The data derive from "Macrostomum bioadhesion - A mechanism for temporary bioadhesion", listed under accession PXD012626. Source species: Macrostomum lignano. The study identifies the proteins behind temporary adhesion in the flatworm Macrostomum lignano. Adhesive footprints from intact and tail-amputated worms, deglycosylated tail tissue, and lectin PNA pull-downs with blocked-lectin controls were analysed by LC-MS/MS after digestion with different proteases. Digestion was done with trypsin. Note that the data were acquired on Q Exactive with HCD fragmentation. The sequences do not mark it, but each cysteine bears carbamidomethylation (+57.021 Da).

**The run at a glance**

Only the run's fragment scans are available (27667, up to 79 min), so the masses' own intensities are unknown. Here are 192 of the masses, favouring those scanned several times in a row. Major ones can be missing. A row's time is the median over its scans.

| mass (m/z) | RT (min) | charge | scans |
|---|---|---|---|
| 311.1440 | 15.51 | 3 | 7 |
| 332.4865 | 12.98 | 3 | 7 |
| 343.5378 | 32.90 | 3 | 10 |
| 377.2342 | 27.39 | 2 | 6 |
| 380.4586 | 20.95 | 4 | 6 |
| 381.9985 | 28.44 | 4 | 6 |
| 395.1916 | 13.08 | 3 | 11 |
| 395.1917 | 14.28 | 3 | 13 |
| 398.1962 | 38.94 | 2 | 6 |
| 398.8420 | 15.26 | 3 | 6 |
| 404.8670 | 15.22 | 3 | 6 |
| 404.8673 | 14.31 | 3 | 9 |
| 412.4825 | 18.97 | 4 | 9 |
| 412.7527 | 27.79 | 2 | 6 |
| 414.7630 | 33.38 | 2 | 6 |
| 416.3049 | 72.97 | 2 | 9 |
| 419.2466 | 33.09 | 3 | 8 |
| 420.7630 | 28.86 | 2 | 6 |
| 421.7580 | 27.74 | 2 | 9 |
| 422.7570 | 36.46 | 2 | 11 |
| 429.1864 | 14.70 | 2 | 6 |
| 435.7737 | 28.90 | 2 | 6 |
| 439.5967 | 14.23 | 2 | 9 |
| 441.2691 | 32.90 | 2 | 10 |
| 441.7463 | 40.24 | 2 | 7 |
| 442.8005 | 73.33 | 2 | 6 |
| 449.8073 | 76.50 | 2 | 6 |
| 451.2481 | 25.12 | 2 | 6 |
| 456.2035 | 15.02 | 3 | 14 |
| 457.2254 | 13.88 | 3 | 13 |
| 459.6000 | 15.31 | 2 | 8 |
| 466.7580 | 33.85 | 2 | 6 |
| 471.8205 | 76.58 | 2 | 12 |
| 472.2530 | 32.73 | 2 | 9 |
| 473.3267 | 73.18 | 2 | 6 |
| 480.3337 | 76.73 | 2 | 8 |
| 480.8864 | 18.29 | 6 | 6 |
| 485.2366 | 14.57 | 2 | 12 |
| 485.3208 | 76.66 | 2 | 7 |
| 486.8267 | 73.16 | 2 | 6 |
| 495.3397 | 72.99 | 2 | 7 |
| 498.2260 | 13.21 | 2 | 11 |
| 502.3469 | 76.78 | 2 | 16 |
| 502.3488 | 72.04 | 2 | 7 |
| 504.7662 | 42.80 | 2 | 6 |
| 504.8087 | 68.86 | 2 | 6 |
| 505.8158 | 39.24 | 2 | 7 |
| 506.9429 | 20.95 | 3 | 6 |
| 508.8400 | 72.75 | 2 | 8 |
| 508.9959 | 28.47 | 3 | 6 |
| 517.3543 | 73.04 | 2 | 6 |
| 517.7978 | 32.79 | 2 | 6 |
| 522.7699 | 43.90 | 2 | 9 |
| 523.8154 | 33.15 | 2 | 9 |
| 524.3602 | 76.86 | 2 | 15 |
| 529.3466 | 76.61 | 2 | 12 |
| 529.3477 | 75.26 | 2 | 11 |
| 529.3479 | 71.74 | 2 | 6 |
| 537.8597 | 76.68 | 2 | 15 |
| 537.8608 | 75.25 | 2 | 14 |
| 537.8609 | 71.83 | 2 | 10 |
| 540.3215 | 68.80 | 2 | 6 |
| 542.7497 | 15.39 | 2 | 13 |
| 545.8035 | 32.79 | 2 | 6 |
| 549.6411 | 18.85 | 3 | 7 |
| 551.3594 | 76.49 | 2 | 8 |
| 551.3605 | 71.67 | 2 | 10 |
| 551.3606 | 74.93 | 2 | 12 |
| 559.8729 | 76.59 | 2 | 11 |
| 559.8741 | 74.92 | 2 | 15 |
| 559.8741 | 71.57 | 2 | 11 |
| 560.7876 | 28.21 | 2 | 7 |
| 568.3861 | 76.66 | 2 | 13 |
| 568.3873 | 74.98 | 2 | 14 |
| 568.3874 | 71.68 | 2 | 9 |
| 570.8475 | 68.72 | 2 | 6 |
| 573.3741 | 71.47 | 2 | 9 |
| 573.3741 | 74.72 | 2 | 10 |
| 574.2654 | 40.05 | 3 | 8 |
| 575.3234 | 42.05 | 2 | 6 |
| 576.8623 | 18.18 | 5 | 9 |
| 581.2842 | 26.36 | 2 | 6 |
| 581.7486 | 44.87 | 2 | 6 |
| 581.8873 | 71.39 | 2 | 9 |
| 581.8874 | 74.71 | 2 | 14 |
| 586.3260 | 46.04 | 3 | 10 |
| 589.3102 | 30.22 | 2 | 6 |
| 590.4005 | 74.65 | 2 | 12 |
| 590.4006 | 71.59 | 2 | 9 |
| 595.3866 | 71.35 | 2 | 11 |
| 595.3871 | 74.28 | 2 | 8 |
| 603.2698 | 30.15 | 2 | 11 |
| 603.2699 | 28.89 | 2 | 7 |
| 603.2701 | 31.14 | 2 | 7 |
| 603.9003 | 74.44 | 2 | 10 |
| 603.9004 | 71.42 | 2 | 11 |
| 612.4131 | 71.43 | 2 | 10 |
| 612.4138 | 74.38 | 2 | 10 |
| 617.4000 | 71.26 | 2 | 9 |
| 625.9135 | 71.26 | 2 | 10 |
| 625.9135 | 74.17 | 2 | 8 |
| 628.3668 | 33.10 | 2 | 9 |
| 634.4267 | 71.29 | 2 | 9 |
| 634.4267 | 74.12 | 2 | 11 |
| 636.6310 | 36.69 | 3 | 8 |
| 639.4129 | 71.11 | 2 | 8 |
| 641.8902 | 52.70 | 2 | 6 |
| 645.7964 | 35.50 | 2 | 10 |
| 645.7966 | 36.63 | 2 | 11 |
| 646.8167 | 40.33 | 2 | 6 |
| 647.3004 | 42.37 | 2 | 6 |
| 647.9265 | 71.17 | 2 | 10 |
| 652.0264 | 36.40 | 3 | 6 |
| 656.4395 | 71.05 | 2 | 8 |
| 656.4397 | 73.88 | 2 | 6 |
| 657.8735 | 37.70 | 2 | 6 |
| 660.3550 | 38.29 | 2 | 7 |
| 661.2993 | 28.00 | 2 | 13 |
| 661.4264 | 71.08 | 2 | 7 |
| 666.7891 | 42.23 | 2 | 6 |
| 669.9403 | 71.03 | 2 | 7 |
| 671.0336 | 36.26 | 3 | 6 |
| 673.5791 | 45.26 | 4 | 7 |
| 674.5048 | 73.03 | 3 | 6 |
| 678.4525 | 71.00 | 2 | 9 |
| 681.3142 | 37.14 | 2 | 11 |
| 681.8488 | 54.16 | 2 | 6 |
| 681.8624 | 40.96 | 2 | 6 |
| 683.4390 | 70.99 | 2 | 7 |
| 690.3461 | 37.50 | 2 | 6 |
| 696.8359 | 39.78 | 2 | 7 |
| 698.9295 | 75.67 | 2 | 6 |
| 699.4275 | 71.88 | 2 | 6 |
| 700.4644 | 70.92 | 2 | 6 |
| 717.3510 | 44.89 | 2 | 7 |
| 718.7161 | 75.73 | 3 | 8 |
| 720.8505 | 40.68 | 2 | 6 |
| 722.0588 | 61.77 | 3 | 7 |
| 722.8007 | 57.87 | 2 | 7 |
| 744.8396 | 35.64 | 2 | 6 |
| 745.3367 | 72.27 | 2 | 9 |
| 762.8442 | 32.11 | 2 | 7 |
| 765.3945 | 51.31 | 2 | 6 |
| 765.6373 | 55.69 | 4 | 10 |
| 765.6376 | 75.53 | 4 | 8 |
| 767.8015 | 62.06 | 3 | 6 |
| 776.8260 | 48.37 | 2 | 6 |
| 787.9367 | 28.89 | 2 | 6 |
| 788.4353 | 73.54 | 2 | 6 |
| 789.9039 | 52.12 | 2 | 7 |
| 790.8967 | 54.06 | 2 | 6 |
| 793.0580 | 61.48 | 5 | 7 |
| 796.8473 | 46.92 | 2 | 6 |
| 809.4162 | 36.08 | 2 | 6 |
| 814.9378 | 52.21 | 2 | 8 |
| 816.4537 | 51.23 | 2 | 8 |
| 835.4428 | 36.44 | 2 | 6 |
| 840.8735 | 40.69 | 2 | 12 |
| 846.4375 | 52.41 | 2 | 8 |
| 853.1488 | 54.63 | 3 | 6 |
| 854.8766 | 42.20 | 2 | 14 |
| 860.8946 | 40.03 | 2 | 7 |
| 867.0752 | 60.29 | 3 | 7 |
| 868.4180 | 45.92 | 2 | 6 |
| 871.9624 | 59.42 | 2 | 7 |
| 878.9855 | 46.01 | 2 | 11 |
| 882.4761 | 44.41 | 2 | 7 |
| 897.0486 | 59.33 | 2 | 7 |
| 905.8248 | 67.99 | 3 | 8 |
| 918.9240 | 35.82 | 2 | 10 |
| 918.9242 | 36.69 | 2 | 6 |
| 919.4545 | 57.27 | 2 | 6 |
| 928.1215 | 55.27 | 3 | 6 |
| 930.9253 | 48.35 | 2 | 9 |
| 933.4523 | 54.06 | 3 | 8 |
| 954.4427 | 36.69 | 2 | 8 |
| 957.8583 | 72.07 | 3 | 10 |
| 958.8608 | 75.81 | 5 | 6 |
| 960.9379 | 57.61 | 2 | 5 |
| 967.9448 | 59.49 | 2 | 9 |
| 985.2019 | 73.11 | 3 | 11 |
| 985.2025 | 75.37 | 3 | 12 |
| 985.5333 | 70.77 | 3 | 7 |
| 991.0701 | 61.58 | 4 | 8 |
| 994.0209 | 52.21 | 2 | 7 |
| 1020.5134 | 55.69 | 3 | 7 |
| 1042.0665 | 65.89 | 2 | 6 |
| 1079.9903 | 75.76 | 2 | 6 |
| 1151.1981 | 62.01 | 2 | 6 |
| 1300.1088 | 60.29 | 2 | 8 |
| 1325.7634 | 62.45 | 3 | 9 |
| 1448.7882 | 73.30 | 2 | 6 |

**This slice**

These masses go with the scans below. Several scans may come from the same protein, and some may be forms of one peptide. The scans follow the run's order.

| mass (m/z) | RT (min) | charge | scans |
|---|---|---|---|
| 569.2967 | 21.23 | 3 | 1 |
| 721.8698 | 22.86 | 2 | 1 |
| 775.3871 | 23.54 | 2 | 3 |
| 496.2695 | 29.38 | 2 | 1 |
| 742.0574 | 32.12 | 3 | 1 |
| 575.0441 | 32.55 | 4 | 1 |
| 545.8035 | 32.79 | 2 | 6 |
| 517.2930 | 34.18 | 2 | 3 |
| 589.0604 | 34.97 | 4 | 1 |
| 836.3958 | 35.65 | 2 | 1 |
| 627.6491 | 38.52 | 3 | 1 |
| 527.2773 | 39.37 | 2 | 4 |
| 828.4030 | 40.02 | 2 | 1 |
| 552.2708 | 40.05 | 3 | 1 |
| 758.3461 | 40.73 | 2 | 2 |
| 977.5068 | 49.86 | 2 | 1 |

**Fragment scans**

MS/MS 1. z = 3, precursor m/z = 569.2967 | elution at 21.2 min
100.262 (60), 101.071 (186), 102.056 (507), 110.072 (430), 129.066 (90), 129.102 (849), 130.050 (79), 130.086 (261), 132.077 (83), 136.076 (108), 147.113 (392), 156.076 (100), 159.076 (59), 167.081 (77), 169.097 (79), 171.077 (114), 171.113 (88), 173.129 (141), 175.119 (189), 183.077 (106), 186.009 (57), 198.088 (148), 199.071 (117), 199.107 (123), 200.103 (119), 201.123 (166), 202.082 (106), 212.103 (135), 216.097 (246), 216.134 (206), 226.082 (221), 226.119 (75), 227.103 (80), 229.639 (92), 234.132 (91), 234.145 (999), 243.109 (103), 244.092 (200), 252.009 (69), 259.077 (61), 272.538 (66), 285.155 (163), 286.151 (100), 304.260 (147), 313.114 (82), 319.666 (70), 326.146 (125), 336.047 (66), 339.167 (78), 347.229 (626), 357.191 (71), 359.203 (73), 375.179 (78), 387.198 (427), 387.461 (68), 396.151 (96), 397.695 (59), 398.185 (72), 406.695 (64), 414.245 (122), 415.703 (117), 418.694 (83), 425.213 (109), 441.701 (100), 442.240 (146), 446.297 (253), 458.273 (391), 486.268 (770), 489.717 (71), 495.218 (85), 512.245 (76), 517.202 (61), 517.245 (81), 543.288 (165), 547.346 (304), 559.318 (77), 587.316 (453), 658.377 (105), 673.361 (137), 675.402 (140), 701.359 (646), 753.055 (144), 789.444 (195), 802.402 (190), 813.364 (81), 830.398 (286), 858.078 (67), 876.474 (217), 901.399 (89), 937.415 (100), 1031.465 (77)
Identified fragments:
101.071: imm(Q)
102.056: imm(E)
129.102: y1-18
130.086: y1-17
147.113: y1
173.129: TV-28 internal
198.088: TN-18 internal
201.123: TV internal
202.082: SN internal
216.097: TN internal
216.134: y2-18
226.082: NE-18 internal
234.145: y2
243.109: NQ internal
244.092: NE internal
285.155: b5-18^2+
286.151: b2
347.229: y3
359.203: a3
387.198: b3
406.695: b7-18^2+
415.703: b7^2+
446.297: y4
458.273: a4
486.268: b4
547.346: y5
559.318: a5
587.316: b5
658.377: y6-17
673.361: a6
675.402: y6
701.359: b6
789.444: y7
802.402: a7
813.364: b7-17
830.398: b7
876.474: y8
1031.465: b9
Best candidate: RETVTNESNQTVLSK
Confidence: almost certain
Source protein: Tr-type G domain-containing protein (A0A1I8GCB3)

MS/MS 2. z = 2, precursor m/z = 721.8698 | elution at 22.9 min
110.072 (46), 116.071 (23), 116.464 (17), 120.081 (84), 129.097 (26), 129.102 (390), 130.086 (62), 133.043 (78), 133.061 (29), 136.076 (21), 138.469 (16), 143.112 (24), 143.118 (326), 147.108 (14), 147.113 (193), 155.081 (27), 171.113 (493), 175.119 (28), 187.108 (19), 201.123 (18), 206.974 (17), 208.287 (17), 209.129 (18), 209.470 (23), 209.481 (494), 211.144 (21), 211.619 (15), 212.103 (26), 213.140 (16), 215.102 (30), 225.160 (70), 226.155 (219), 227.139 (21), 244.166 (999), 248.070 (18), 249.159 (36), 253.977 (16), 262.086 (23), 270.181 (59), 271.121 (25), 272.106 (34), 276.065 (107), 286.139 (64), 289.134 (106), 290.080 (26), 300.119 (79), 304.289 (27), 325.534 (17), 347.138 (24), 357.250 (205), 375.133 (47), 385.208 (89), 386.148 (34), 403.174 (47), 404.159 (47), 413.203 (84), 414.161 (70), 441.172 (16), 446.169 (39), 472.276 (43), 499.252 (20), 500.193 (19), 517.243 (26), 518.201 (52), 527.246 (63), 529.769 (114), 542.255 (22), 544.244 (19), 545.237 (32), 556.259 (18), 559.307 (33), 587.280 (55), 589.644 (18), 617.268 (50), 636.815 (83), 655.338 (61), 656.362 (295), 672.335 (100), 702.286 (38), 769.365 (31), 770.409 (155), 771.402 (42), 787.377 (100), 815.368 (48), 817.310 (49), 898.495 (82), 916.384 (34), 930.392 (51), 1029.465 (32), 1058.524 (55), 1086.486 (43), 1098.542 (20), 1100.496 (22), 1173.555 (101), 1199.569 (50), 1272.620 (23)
Identified fragments:
129.102: y1-18
130.086: y1-17
133.043: imm(C(cam))
143.118: a2
147.113: y1
171.113: b2
187.108: VD-28 internal
211.144: LP internal
212.103: NP internal
215.102: VD internal
226.155: y2-18
227.139: y2-17
244.166: y2
248.070: DC-28 internal
270.181: b3
276.065: DC internal
286.139: AVD internal
289.134: CK internal
300.119: PSD internal
357.250: y3
375.133: VDC internal
385.208: b4
403.174: CKN internal
404.159: DCK internal
413.203: PSDL internal
414.161: NPSD internal
446.169: AVDC internal
472.276: y4
517.243: a5
518.201: DCKN internal
529.769: y9^2+
545.237: b5
559.307: y5
587.280: y10^2+
636.815: y11^2+
656.362: y6
672.335: y12^2+
769.365: b7-18
770.409: y7
787.377: b7
898.495: y8
1058.524: y9
1086.486: b10
1173.555: y10
1199.569: b11
1272.620: y11
Best candidate: VAVDCKNPSDLPK
Confidence: almost certain
Source protein: Tr-type G domain-containing protein (A0A1I8GCB3)

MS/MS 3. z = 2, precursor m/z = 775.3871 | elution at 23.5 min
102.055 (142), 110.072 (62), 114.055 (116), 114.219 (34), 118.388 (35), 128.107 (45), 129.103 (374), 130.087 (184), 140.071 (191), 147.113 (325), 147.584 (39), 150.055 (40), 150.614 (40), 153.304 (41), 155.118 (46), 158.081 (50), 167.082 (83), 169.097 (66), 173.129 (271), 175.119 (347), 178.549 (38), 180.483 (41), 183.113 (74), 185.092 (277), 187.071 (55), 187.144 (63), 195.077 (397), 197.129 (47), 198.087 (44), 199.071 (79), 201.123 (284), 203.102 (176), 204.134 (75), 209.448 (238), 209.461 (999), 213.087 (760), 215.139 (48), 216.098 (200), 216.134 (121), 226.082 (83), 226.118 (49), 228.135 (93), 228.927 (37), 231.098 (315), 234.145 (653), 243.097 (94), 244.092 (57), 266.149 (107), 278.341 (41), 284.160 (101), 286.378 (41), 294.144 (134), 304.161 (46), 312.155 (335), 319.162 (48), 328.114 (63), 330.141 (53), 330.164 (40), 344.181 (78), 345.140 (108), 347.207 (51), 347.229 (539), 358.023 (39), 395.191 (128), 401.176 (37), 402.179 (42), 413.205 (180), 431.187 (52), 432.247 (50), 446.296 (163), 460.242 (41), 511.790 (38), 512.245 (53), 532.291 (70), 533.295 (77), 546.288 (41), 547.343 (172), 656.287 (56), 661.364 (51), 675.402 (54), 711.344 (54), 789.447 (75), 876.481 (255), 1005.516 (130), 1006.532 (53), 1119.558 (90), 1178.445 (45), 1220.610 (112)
Relative to scan 1, the neutral mass is about 156.11 Da lighter. Shared peaks include that scan's y1, y2, y3, y4, y5, y6, y7 and y8. Shifted by that mass: scan 1's b4 to 330.164 (b3 here).
Identified fragments:
102.055: a1
129.103: y1-18
130.087: y1-17
147.113: y1
173.129: TV-28 internal
183.113: TV-18 internal
198.087: TN-18 internal
201.123: TV internal
203.102: a2
213.087: b2-18
216.098: TN internal
216.134: y2-18
226.082: NE-18 internal
231.098: b2
234.145: y2
244.092: NE internal
312.155: b3-18
330.141: SNQ internal
330.164: b3
345.140: TNE internal
347.229: y3
413.205: b4-18
431.187: SNQT internal
446.296: y4
547.343: y5
656.287: b6-18
675.402: y6
789.447: y7
876.481: y8
1005.516: y9
1119.558: y10
1220.610: y11
Best candidate: ETVTNESNQTVLSK
Confidence: almost certain
Source protein: Tr-type G domain-containing protein (A0A1I8GCB3)

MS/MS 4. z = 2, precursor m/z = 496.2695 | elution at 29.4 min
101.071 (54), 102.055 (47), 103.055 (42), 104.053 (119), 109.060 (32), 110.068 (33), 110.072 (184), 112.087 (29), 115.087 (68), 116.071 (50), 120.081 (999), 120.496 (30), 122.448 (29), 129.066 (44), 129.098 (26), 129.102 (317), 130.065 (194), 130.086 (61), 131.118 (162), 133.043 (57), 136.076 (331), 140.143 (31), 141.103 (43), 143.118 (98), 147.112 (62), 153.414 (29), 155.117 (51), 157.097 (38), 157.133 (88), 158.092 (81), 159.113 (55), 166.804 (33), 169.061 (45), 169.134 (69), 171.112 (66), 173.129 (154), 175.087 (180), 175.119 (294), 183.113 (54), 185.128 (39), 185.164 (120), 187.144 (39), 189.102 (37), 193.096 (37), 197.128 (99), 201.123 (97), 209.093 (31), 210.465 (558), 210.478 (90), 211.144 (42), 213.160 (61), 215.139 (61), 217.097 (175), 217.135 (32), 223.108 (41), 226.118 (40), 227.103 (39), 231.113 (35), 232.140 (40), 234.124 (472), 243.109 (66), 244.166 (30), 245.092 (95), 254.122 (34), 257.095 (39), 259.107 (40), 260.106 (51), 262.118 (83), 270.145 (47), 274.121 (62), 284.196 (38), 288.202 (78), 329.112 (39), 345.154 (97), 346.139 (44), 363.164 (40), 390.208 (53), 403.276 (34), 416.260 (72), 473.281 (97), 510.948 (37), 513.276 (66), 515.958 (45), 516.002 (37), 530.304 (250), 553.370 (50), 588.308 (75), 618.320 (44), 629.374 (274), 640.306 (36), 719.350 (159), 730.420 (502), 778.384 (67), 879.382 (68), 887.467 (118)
Identified fragments:
101.071: imm(Q)
112.087: imm(R-17)
120.081: imm(F)
158.092: y1-17
175.119: y1
234.124: a2
245.092: b2-17
262.118: b2
288.202: y2
345.154: b3-18
346.139: b3-17
363.164: b3
416.260: y3
513.276: y4-17
530.304: y4
629.374: y5
730.420: y6
Best candidate: NFTVNQIR
Confidence: almost certain
Source protein: Tr-type G domain-containing protein (A0A1I8GCB3)

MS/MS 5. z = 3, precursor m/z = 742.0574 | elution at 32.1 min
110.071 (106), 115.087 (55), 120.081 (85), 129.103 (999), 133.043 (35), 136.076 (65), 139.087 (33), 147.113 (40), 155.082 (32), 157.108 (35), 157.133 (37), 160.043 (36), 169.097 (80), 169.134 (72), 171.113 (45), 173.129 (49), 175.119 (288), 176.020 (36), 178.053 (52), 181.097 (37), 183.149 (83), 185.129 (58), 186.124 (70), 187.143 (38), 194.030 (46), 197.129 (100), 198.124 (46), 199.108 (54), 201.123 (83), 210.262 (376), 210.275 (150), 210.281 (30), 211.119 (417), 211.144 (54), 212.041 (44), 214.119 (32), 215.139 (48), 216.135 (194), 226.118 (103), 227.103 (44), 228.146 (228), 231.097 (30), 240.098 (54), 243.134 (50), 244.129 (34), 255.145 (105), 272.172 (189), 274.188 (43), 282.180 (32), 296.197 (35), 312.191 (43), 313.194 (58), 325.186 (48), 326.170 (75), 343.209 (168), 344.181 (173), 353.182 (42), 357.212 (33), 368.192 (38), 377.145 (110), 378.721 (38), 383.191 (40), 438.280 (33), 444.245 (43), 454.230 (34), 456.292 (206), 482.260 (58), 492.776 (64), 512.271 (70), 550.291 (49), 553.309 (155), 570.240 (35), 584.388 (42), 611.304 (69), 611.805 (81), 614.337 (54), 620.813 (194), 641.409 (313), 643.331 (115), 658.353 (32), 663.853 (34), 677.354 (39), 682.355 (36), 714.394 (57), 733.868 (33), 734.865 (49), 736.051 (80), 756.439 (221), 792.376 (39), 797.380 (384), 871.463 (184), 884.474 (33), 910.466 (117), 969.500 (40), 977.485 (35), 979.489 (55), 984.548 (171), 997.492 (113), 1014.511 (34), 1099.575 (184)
Identified fragments:
157.108: y1-18
157.133: IA-28 internal
169.097: AP internal
173.129: LS-28 internal
175.119: y1
183.149: PL-28 internal
185.129: IA internal
186.124: GK internal
198.124: SK-18 internal
201.123: LS internal
211.119: b2-17
211.144: PL internal
216.135: SK internal
228.146: b2
244.129: KD internal
255.145: y2-17
272.172: y2
282.180: IAP internal
326.170: PLD internal
343.209: y3
357.212: KDI internal
378.721: y7^2+
438.280: b4
444.245: DLSK internal
456.292: y4
492.776: y9^2+
550.291: y10^2+
553.309: b5
570.240: PLDED internal
584.388: y5
611.805: b11-18^2+
614.337: y11^2+
620.813: b11^2+
641.409: y6
677.354: b12^2+
682.355: b6
714.394: y13^2+
734.865: b13^2+
736.051: parent-18^3+
756.439: y7
792.376: b14^2+
797.380: b7
871.463: y8
910.466: b8
969.500: a9
979.489: b9-18
984.548: y9
997.492: b9
1099.575: y10
Best candidate: ARPLDEDLSKDIDDGKIAPR
Confidence: almost certain
Source protein: Tr-type G domain-containing protein (A0A1I8GCB3)

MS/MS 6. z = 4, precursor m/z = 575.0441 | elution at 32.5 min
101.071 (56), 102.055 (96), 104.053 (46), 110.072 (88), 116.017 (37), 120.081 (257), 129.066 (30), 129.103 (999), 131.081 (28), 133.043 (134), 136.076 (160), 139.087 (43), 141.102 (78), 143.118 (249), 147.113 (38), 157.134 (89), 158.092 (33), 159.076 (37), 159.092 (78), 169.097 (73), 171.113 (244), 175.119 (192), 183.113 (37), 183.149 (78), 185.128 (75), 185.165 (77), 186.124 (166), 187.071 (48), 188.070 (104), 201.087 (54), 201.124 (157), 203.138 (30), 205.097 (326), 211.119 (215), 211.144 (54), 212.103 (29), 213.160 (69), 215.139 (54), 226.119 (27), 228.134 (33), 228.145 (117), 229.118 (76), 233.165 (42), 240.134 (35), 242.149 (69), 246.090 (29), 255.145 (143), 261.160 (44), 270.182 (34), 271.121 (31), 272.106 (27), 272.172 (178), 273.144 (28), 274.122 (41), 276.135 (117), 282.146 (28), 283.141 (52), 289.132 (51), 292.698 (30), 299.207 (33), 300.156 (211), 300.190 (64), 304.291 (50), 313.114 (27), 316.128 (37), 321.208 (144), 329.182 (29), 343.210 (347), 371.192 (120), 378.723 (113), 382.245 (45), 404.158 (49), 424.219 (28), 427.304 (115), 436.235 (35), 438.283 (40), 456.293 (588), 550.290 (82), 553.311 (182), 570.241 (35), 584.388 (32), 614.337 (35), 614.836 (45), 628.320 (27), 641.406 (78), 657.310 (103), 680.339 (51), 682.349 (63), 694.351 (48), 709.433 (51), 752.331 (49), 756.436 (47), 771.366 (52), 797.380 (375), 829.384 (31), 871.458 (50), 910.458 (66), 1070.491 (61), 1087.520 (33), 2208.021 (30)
Identified fragments:
102.055: imm(E)
133.043: imm(C(cam))
158.092: y1-17
175.119: y1
211.119: b2-17
228.145: b2
255.145: y2-17
272.172: y2
292.698: y5^2+
299.207: GKI internal
321.208: y6^2+
343.210: y3
378.723: y7^2+
404.158: CKD internal
436.235: y8^2+
438.283: b4
456.293: y4
550.290: y10^2+
553.311: b5
570.241: PLDED internal
584.388: y5
614.337: y11^2+
614.836: y11^2+ iso1
641.406: y6
657.310: b11^2+
682.349: b6
694.351: y12^2+
756.436: y7
771.366: b13^2+
797.380: b7
871.458: y8
910.458: b8
1070.491: b9
Best candidate: ARPLDEDLCKDIDDGKIAPR
Confidence: almost certain
Source protein: a variant or close relative of Tr-type G domain-containing protein (A0A1I8GCB3)

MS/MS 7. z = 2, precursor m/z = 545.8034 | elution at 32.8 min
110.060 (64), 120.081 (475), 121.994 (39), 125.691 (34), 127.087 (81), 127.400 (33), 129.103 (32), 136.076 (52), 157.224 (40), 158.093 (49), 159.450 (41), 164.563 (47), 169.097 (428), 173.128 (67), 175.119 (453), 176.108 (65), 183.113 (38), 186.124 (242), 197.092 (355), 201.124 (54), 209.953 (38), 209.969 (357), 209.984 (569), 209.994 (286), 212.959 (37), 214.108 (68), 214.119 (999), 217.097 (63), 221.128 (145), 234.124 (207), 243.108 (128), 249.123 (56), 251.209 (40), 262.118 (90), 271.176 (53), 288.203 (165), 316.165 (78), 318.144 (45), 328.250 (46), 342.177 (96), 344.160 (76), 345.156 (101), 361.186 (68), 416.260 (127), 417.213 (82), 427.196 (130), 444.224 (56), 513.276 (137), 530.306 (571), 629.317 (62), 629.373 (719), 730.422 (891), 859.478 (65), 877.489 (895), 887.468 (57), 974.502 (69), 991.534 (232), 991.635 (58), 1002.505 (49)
Relative to scan 4, the neutral mass is about 99.07 Da heavier. Recurring here: scan 4's y1, y2, y3, y4, y5 and y6. Moved by the same mass: scan 4's b2 to 361.186 (b3 here).
Identified fragments:
120.081: imm(F)
158.093: y1-17
173.128: TV-28 internal
175.119: y1
183.113: TV-18 internal
186.124: a2
197.092: b2-17
201.124: TV internal
214.119: b2
221.128: FT-28 internal
234.124: NF-28 internal
243.108: NQ internal
249.123: FT internal
262.118: NF internal
271.176: y2-17
288.203: y2
342.177: VNQ internal
344.160: b3-17
361.186: b3
416.260: y3
444.224: b4-18
513.276: y4-17
530.306: y4
629.373: y5
730.422: y6
859.478: y7-18
877.489: y7
974.502: y8-17
991.534: y8
Best candidate: VNFTVNQIR
Confidence: almost certain
Source protein: Tr-type G domain-containing protein (A0A1I8GCB3)

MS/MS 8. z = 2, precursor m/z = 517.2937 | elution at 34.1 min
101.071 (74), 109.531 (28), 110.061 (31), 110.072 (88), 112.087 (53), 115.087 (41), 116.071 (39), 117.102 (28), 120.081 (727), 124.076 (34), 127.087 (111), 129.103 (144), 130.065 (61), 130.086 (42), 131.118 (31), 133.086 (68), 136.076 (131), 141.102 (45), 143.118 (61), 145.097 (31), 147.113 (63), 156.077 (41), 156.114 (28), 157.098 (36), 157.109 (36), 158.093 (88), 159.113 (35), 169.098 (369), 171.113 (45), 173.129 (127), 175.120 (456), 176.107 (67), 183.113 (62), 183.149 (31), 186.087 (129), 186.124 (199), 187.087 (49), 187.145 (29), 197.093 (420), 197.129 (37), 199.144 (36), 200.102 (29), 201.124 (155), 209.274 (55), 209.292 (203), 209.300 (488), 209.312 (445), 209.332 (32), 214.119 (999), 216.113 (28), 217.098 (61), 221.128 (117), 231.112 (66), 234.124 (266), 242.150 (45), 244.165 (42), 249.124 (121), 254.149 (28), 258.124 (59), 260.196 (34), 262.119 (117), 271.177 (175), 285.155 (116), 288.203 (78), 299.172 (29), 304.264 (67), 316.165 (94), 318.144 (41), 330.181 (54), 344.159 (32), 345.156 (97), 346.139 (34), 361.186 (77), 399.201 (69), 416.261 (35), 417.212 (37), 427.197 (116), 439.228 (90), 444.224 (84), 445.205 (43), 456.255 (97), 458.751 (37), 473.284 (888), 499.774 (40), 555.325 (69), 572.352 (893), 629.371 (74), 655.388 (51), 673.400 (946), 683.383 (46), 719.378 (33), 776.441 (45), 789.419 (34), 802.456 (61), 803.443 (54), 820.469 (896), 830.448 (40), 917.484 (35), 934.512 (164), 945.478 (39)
Identified fragments:
101.071: imm(Q)
112.087: imm(R-17)
120.081: imm(F)
129.103: VG-28 internal
157.098: VG internal
157.109: y1-18
158.093: y1-17
173.129: TV-28 internal
175.120: y1
183.113: TV-18 internal
186.087: GQ internal
186.124: a2
197.093: b2-17
201.124: TV internal
214.119: b2
221.128: FT-28 internal
231.112: FT-18 internal
234.124: NF-28 internal
242.150: QI internal
249.124: FT internal
262.119: NF internal
271.177: y2-17
285.155: VGQ internal
288.203: y2
299.172: GQI internal
344.159: b3-17
361.186: b3
416.261: y3
444.224: b4-18
445.205: b4-17
456.255: y4-17
458.751: y8-18^2+
473.284: y4
555.325: y5-17
572.352: y5
655.388: y6-18
673.400: y6
802.456: y7-18
803.443: y7-17
820.469: y7
917.484: y8-17
934.512: y8
Best candidate: VNFTVGQIR
Confidence: almost certain
Source protein: a variant or close relative of Tr-type G domain-containing protein (A0A1I8GCB3)

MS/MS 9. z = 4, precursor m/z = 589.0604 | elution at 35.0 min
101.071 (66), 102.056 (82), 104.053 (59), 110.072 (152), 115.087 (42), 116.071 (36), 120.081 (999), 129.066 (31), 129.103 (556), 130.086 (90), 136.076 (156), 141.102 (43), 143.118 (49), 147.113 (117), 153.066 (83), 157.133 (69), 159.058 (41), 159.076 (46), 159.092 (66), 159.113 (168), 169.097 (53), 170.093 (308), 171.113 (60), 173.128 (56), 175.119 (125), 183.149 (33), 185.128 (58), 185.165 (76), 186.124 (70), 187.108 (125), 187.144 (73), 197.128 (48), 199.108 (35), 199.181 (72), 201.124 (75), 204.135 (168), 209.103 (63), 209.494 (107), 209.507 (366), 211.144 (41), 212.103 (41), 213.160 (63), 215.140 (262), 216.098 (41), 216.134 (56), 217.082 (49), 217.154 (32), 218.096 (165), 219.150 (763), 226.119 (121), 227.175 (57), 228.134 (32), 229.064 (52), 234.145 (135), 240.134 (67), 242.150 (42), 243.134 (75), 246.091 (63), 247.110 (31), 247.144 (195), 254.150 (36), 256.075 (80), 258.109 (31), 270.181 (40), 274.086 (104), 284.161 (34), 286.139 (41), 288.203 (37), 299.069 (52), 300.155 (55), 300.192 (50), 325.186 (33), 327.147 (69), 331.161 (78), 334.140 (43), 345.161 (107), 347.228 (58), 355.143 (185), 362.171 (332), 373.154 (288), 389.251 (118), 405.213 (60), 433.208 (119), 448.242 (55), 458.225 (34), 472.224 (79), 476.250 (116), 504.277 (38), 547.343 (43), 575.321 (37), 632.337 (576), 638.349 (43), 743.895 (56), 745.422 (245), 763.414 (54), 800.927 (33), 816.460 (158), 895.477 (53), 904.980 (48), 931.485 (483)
Identified fragments:
104.053: imm(M)
110.072: imm(H)
129.103: y1-18
130.086: y1-17
147.113: y1
216.134: y2-18
218.096: a2
229.064: b2-17
234.145: y2
246.091: b2
347.228: y3
547.343: y5
763.414: y7
800.927: y15^2+
904.980: y17^2+
Best candidate: NMSVIAHVDHGKSTLTDSLLSK
Confidence: highly likely
Source protein: Tr-type G domain-containing protein (A0A1I8GCB3)

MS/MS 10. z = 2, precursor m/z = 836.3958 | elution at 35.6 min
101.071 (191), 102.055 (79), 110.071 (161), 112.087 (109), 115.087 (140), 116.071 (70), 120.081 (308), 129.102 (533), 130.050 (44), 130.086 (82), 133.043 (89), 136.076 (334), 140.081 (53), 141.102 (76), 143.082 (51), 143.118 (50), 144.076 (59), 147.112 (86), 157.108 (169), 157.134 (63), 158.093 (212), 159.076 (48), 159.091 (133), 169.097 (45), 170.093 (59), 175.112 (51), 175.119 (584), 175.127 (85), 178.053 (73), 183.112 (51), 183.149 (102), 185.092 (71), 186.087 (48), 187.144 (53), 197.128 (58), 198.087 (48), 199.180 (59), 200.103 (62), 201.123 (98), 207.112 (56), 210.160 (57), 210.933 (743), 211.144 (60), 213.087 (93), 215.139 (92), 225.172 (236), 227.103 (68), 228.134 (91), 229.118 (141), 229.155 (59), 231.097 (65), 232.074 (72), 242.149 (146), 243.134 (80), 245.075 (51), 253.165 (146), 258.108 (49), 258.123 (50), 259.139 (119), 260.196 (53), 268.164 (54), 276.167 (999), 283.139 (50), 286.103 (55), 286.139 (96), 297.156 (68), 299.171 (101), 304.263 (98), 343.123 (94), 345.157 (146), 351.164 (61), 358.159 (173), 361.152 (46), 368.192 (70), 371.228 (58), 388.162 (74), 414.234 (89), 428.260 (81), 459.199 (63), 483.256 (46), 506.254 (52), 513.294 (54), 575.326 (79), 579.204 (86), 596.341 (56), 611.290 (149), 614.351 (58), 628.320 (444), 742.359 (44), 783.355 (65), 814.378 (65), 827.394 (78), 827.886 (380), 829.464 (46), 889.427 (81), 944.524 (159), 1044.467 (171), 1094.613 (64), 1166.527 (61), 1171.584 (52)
Identified fragments:
102.055: imm(E)
112.087: imm(R-17)
120.081: imm(F)
136.076: imm(Y)
157.108: y1-18
158.093: y1-17
159.091: imm(W)
175.119: y1
253.165: b2-17
259.139: y2-17
276.167: y2
506.254: y4
513.294: b4
611.290: b5-17
628.320: b5
742.359: b6
783.355: y6
827.394: parent-18^2+
827.886: parent-17^2+
889.427: b7
1044.467: y8
1166.527: b9
Best candidate: RLWGDNFYNTETR
Confidence: almost certain
Source protein: Tr-type G domain-containing protein (A0A1I8GCB3)

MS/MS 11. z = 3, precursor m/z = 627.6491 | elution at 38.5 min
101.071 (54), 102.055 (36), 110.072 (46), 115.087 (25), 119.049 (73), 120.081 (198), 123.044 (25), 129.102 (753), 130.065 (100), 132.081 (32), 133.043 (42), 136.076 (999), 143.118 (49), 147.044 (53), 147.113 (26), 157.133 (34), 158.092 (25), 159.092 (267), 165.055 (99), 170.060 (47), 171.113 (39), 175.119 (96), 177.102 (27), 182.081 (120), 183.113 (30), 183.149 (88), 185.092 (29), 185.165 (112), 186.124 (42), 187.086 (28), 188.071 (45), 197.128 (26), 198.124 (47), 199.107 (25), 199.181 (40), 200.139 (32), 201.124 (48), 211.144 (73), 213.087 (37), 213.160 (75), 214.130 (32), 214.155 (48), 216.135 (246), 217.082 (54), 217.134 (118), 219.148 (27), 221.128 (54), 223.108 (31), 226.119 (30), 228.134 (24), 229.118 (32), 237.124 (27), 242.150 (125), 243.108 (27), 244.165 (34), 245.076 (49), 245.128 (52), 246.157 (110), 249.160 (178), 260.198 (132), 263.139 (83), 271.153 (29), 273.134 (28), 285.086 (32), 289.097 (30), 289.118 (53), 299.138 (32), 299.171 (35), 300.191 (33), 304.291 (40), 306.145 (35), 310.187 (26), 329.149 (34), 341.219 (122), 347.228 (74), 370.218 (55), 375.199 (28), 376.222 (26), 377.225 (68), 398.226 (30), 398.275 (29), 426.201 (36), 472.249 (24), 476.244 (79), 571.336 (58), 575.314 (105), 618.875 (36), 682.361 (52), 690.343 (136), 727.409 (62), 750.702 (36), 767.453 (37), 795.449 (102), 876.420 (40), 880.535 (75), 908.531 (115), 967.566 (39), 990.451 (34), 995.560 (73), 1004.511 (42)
Identified fragments:
102.055: imm(E)
136.076: imm(Y)
158.092: y1-17
159.092: imm(W)
175.119: y1
214.130: b2
246.157: y2
310.187: b3-17
375.199: y3
476.244: y4
575.314: y5
690.343: y6
727.409: b7
876.420: y7
990.451: y8
1004.511: b9
Best candidate: GRILADTYNWDVTEAR as its M+1 isotope
Confidence: almost certain
Source protein: Tr-type G domain-containing protein (A0A1I8GCB3)

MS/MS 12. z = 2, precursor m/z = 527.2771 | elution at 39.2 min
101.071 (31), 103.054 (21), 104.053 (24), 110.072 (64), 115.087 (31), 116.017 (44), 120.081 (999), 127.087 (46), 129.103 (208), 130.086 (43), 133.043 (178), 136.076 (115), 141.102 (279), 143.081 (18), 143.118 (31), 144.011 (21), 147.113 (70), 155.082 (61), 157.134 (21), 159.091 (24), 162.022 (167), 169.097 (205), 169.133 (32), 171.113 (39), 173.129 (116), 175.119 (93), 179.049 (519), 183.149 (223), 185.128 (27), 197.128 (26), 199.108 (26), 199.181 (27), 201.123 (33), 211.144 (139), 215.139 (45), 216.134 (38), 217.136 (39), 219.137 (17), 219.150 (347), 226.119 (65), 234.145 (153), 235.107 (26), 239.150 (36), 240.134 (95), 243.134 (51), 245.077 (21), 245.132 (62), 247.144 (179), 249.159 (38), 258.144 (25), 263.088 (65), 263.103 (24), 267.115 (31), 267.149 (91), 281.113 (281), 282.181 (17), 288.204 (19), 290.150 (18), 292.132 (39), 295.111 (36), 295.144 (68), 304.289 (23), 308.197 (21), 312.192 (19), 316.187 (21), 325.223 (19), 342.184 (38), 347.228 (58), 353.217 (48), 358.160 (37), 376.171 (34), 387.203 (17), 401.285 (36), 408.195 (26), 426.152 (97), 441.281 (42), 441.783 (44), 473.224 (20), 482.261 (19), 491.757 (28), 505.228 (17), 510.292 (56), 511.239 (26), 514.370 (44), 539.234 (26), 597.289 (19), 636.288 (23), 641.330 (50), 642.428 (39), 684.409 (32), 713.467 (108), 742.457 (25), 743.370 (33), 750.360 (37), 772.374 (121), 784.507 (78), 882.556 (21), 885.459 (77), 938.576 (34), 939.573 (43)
Identified fragments:
104.053: imm(M)
129.103: y1-18
130.086: y1-17
136.076: imm(Y)
141.102: a2
147.113: y1
169.097: b2
216.134: y2-18
234.145: y2
282.181: b3
347.228: y3
491.757: y8^2+
510.292: y4
641.330: y5
772.374: y6
885.459: y7
Best candidate: APLMMYISK
Confidence: almost certain
Source protein: Tr-type G domain-containing protein (A0A1I8GCB3)

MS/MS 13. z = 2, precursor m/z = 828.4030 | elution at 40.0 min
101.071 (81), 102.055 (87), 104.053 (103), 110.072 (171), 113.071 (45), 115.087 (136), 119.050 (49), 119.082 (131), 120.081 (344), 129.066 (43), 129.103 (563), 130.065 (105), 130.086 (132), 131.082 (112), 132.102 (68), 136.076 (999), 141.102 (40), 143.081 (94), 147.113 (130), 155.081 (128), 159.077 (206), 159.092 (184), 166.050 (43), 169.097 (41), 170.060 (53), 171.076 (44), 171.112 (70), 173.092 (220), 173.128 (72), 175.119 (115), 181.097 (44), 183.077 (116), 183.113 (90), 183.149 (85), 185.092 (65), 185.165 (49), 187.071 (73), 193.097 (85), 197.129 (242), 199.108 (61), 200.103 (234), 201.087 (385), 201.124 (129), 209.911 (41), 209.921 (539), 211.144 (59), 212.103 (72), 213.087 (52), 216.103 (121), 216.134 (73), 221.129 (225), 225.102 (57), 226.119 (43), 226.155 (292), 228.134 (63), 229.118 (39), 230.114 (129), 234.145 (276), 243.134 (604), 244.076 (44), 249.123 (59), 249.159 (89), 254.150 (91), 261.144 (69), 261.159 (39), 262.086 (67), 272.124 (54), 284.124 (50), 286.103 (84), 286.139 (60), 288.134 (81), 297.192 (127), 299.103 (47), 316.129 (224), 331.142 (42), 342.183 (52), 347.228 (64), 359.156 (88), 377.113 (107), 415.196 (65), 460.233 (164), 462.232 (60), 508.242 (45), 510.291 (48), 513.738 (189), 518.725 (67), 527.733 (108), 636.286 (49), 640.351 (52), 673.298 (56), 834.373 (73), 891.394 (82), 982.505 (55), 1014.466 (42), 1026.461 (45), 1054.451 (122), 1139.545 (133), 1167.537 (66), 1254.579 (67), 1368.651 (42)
Identified fragments:
104.053: imm(M)
129.103: y1-18
130.086: y1-17
136.076: imm(Y)
147.113: y1
216.134: y2-18
234.145: y2
244.076: b2-18
262.086: b2
347.228: y3
377.113: b3
510.291: y4
673.298: b6
982.505: y8
1014.466: b9
Best candidate: TCDPKAPLMMYISK as its M+1 isotope
Confidence: highly likely
Source protein: Tr-type G domain-containing protein (A0A1I8GCB3)

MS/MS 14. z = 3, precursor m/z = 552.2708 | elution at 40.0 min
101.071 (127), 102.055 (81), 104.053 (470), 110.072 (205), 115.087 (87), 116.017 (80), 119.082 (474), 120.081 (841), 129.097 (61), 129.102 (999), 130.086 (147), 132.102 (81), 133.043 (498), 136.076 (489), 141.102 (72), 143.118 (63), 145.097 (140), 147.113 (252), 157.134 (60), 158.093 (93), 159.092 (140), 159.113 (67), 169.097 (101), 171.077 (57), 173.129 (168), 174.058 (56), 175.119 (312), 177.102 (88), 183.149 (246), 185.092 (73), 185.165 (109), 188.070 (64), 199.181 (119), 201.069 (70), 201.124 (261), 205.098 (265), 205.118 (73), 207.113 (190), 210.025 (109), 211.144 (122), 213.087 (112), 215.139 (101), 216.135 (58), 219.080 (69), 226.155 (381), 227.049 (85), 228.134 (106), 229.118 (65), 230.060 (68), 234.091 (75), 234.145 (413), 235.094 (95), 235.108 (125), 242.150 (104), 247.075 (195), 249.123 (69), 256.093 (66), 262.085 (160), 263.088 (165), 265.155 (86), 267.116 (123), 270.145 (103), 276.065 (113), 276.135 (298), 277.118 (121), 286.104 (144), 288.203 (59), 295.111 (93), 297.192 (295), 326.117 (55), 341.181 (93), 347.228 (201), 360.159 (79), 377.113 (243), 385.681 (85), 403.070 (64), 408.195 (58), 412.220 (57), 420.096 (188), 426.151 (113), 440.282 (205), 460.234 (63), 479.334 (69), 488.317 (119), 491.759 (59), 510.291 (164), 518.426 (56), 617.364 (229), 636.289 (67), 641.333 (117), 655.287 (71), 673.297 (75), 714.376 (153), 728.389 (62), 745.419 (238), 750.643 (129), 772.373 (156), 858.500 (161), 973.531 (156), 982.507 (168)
Against scan 12, this peptide measures about 601.25 Da heavier. Recurring here: scan 12's y1, y2, y3, y4, y5, y6 and y8^2+.
Identified fragments:
104.053: imm(M)
129.102: y1-18
130.086: y1-17
133.043: imm(C(cam))
136.076: imm(Y)
147.113: y1
216.135: y2-18
234.091: a2
234.145: y2
262.085: b2
297.192: PKA internal
341.181: DPK internal
347.228: y3
377.113: b3
385.681: b7^2+
408.195: MYI internal
412.220: DPKA internal
426.151: MMY internal
491.759: y8^2+
510.291: y4
636.289: PLMMY internal
641.333: y5
655.287: b6-18
673.297: b6
772.373: y6
982.507: y8
Best candidate: TCDPKAPLMMYISK
Confidence: almost certain
Source protein: Tr-type G domain-containing protein (A0A1I8GCB3)

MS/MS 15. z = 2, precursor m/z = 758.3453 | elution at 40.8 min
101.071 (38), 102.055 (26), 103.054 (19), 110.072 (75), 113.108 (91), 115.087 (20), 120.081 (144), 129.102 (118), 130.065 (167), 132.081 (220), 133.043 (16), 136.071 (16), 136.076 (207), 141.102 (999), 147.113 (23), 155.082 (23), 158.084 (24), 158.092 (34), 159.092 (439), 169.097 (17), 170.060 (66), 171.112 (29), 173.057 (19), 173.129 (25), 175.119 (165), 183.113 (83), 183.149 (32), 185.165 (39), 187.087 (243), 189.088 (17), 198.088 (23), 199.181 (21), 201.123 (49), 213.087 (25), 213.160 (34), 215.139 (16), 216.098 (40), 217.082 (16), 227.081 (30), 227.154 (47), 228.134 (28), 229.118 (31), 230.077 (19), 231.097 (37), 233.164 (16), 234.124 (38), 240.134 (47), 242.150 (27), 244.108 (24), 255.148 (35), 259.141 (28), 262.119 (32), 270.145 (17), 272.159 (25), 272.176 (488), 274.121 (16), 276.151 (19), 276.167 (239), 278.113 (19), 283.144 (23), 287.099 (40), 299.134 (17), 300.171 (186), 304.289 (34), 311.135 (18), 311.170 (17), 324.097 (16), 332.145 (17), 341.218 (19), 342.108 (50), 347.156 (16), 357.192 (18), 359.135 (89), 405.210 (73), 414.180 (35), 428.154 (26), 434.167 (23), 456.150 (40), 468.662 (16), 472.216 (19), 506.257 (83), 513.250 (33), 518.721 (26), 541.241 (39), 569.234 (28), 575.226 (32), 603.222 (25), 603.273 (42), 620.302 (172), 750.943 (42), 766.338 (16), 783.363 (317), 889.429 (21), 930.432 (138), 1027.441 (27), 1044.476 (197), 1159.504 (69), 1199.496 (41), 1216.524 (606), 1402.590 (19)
Against scan 10, this peptide measures about 156.10 Da lighter. Shared peaks include scan 10's y1, y2, y4, y6 and y8. Moved by the same mass: that scan's b4 to 357.192 (b3 here), b5 to 472.216 (b4 here).
Identified fragments:
102.055: imm(E)
120.081: imm(F)
136.076: imm(Y)
158.092: y1-17
159.092: imm(W)
173.057: GD internal
175.119: y1
198.088: NT-18 internal
213.087: TE-18 internal
216.098: NT internal
230.077: DN internal
231.097: TE internal
234.124: NF-28 internal
244.108: WG internal
259.141: y2-17
262.119: NF internal
272.176: a2
276.167: y2
278.113: YN internal
287.099: GDN internal
300.171: b2
332.145: TET internal
357.192: b3
359.135: WGD internal
405.210: y3
434.167: GDNF internal
472.216: b4
506.257: y4
569.234: b5-17
603.273: y5-17
620.302: y5
766.338: y6-17
783.363: y6
930.432: y7
1027.441: y8-17
1044.476: y8
1159.504: y9
1199.496: y10-17
1216.524: y10
Best candidate: LWGDNFYNTETR
Confidence: almost certain
Source protein: Tr-type G domain-containing protein (A0A1I8GCB3)

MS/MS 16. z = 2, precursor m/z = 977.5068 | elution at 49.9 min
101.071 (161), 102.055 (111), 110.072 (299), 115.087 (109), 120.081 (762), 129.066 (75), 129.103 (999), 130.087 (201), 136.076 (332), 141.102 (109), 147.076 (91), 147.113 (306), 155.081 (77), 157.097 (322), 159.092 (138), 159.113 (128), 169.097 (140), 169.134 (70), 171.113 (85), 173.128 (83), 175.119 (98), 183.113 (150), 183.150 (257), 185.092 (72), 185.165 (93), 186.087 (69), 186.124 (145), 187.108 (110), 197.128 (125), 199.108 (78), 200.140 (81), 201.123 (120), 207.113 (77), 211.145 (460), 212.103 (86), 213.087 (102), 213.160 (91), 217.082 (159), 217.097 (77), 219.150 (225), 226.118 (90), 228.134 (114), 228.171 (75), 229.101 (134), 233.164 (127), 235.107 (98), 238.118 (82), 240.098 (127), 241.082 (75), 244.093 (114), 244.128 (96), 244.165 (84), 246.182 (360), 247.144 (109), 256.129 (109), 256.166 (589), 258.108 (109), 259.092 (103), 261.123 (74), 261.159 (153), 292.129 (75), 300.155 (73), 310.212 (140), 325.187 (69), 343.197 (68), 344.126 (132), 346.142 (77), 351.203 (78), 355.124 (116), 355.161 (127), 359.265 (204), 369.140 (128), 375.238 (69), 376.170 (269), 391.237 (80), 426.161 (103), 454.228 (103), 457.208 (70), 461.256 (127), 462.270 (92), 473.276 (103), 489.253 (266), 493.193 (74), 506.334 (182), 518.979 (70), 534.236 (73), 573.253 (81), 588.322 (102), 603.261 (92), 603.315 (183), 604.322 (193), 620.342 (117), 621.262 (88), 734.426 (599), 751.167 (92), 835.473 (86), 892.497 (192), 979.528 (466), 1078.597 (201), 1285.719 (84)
Identified fragments:
101.071: imm(Q)
102.055: imm(E)
120.081: imm(F)
129.103: a2
130.087: y1-17
147.113: y1
157.097: b2
226.118: VSG-18 internal
228.171: a3
238.118: GTP-18 internal
244.128: VSG internal
246.182: y2
256.129: GTP internal
256.166: b3
359.265: y3
376.170: PMF internal
489.253: PMFI internal
493.193: FSEE internal
506.334: y4
588.322: PMFIV internal
620.342: y5-17
734.426: y6
835.473: y7
892.497: y8
979.528: y9
1078.597: y10
Best candidate: GVVFSEEQVSGTPMFIVK
Confidence: almost certain
Source protein: a variant or close relative of Tr-type G domain-containing protein (A0A1I8GCB3)

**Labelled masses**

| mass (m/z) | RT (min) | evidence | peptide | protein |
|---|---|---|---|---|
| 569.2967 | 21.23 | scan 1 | RETVTNESNQTVLSK | Tr-type G domain-containing protein (A0A1I8GCB3) |
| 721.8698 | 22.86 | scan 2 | VAVDCKNPSDLPK | Tr-type G domain-containing protein (A0A1I8GCB3) |
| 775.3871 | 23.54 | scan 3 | ETVTNESNQTVLSK | Tr-type G domain-containing protein (A0A1I8GCB3) |
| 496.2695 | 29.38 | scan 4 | NFTVNQIR | Tr-type G domain-containing protein (A0A1I8GCB3) |
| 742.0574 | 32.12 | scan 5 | ARPLDEDLSKDIDDGKIAPR | Tr-type G domain-containing protein (A0A1I8GCB3) |
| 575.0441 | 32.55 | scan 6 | ARPLDEDLCKDIDDGKIAPR | a variant or close relative of Tr-type G domain-containing protein (A0A1I8GCB3) |
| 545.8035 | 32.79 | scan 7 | VNFTVNQIR | Tr-type G domain-containing protein (A0A1I8GCB3) |
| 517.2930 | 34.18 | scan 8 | VNFTVGQIR | a variant or close relative of Tr-type G domain-containing protein (A0A1I8GCB3) |
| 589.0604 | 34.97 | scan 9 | NMSVIAHVDHGKSTLTDSLLSK | Tr-type G domain-containing protein (A0A1I8GCB3) |
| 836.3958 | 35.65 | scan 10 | RLWGDNFYNTETR | Tr-type G domain-containing protein (A0A1I8GCB3) |
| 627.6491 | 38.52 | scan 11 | GRILADTYNWDVTEAR as its M+1 isotope | Tr-type G domain-containing protein (A0A1I8GCB3) |
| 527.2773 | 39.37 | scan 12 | APLMMYISK | Tr-type G domain-containing protein (A0A1I8GCB3) |
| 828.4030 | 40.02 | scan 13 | TCDPKAPLMMYISK as its M+1 isotope | Tr-type G domain-containing protein (A0A1I8GCB3) |
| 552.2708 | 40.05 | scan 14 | TCDPKAPLMMYISK | Tr-type G domain-containing protein (A0A1I8GCB3) |
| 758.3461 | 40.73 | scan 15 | LWGDNFYNTETR | Tr-type G domain-containing protein (A0A1I8GCB3) |
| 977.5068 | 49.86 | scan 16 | GVVFSEEQVSGTPMFIVK | a variant or close relative of Tr-type G domain-containing protein (A0A1I8GCB3) |

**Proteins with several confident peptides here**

- Scans 1, 2, 3, 4, 5, 6, 7, 8, 9, 10, 11, 12, 13, 14, 15 and 16: 15 peptides of Tr-type G domain-containing protein (A0A1I8GCB3) or of its close relatives.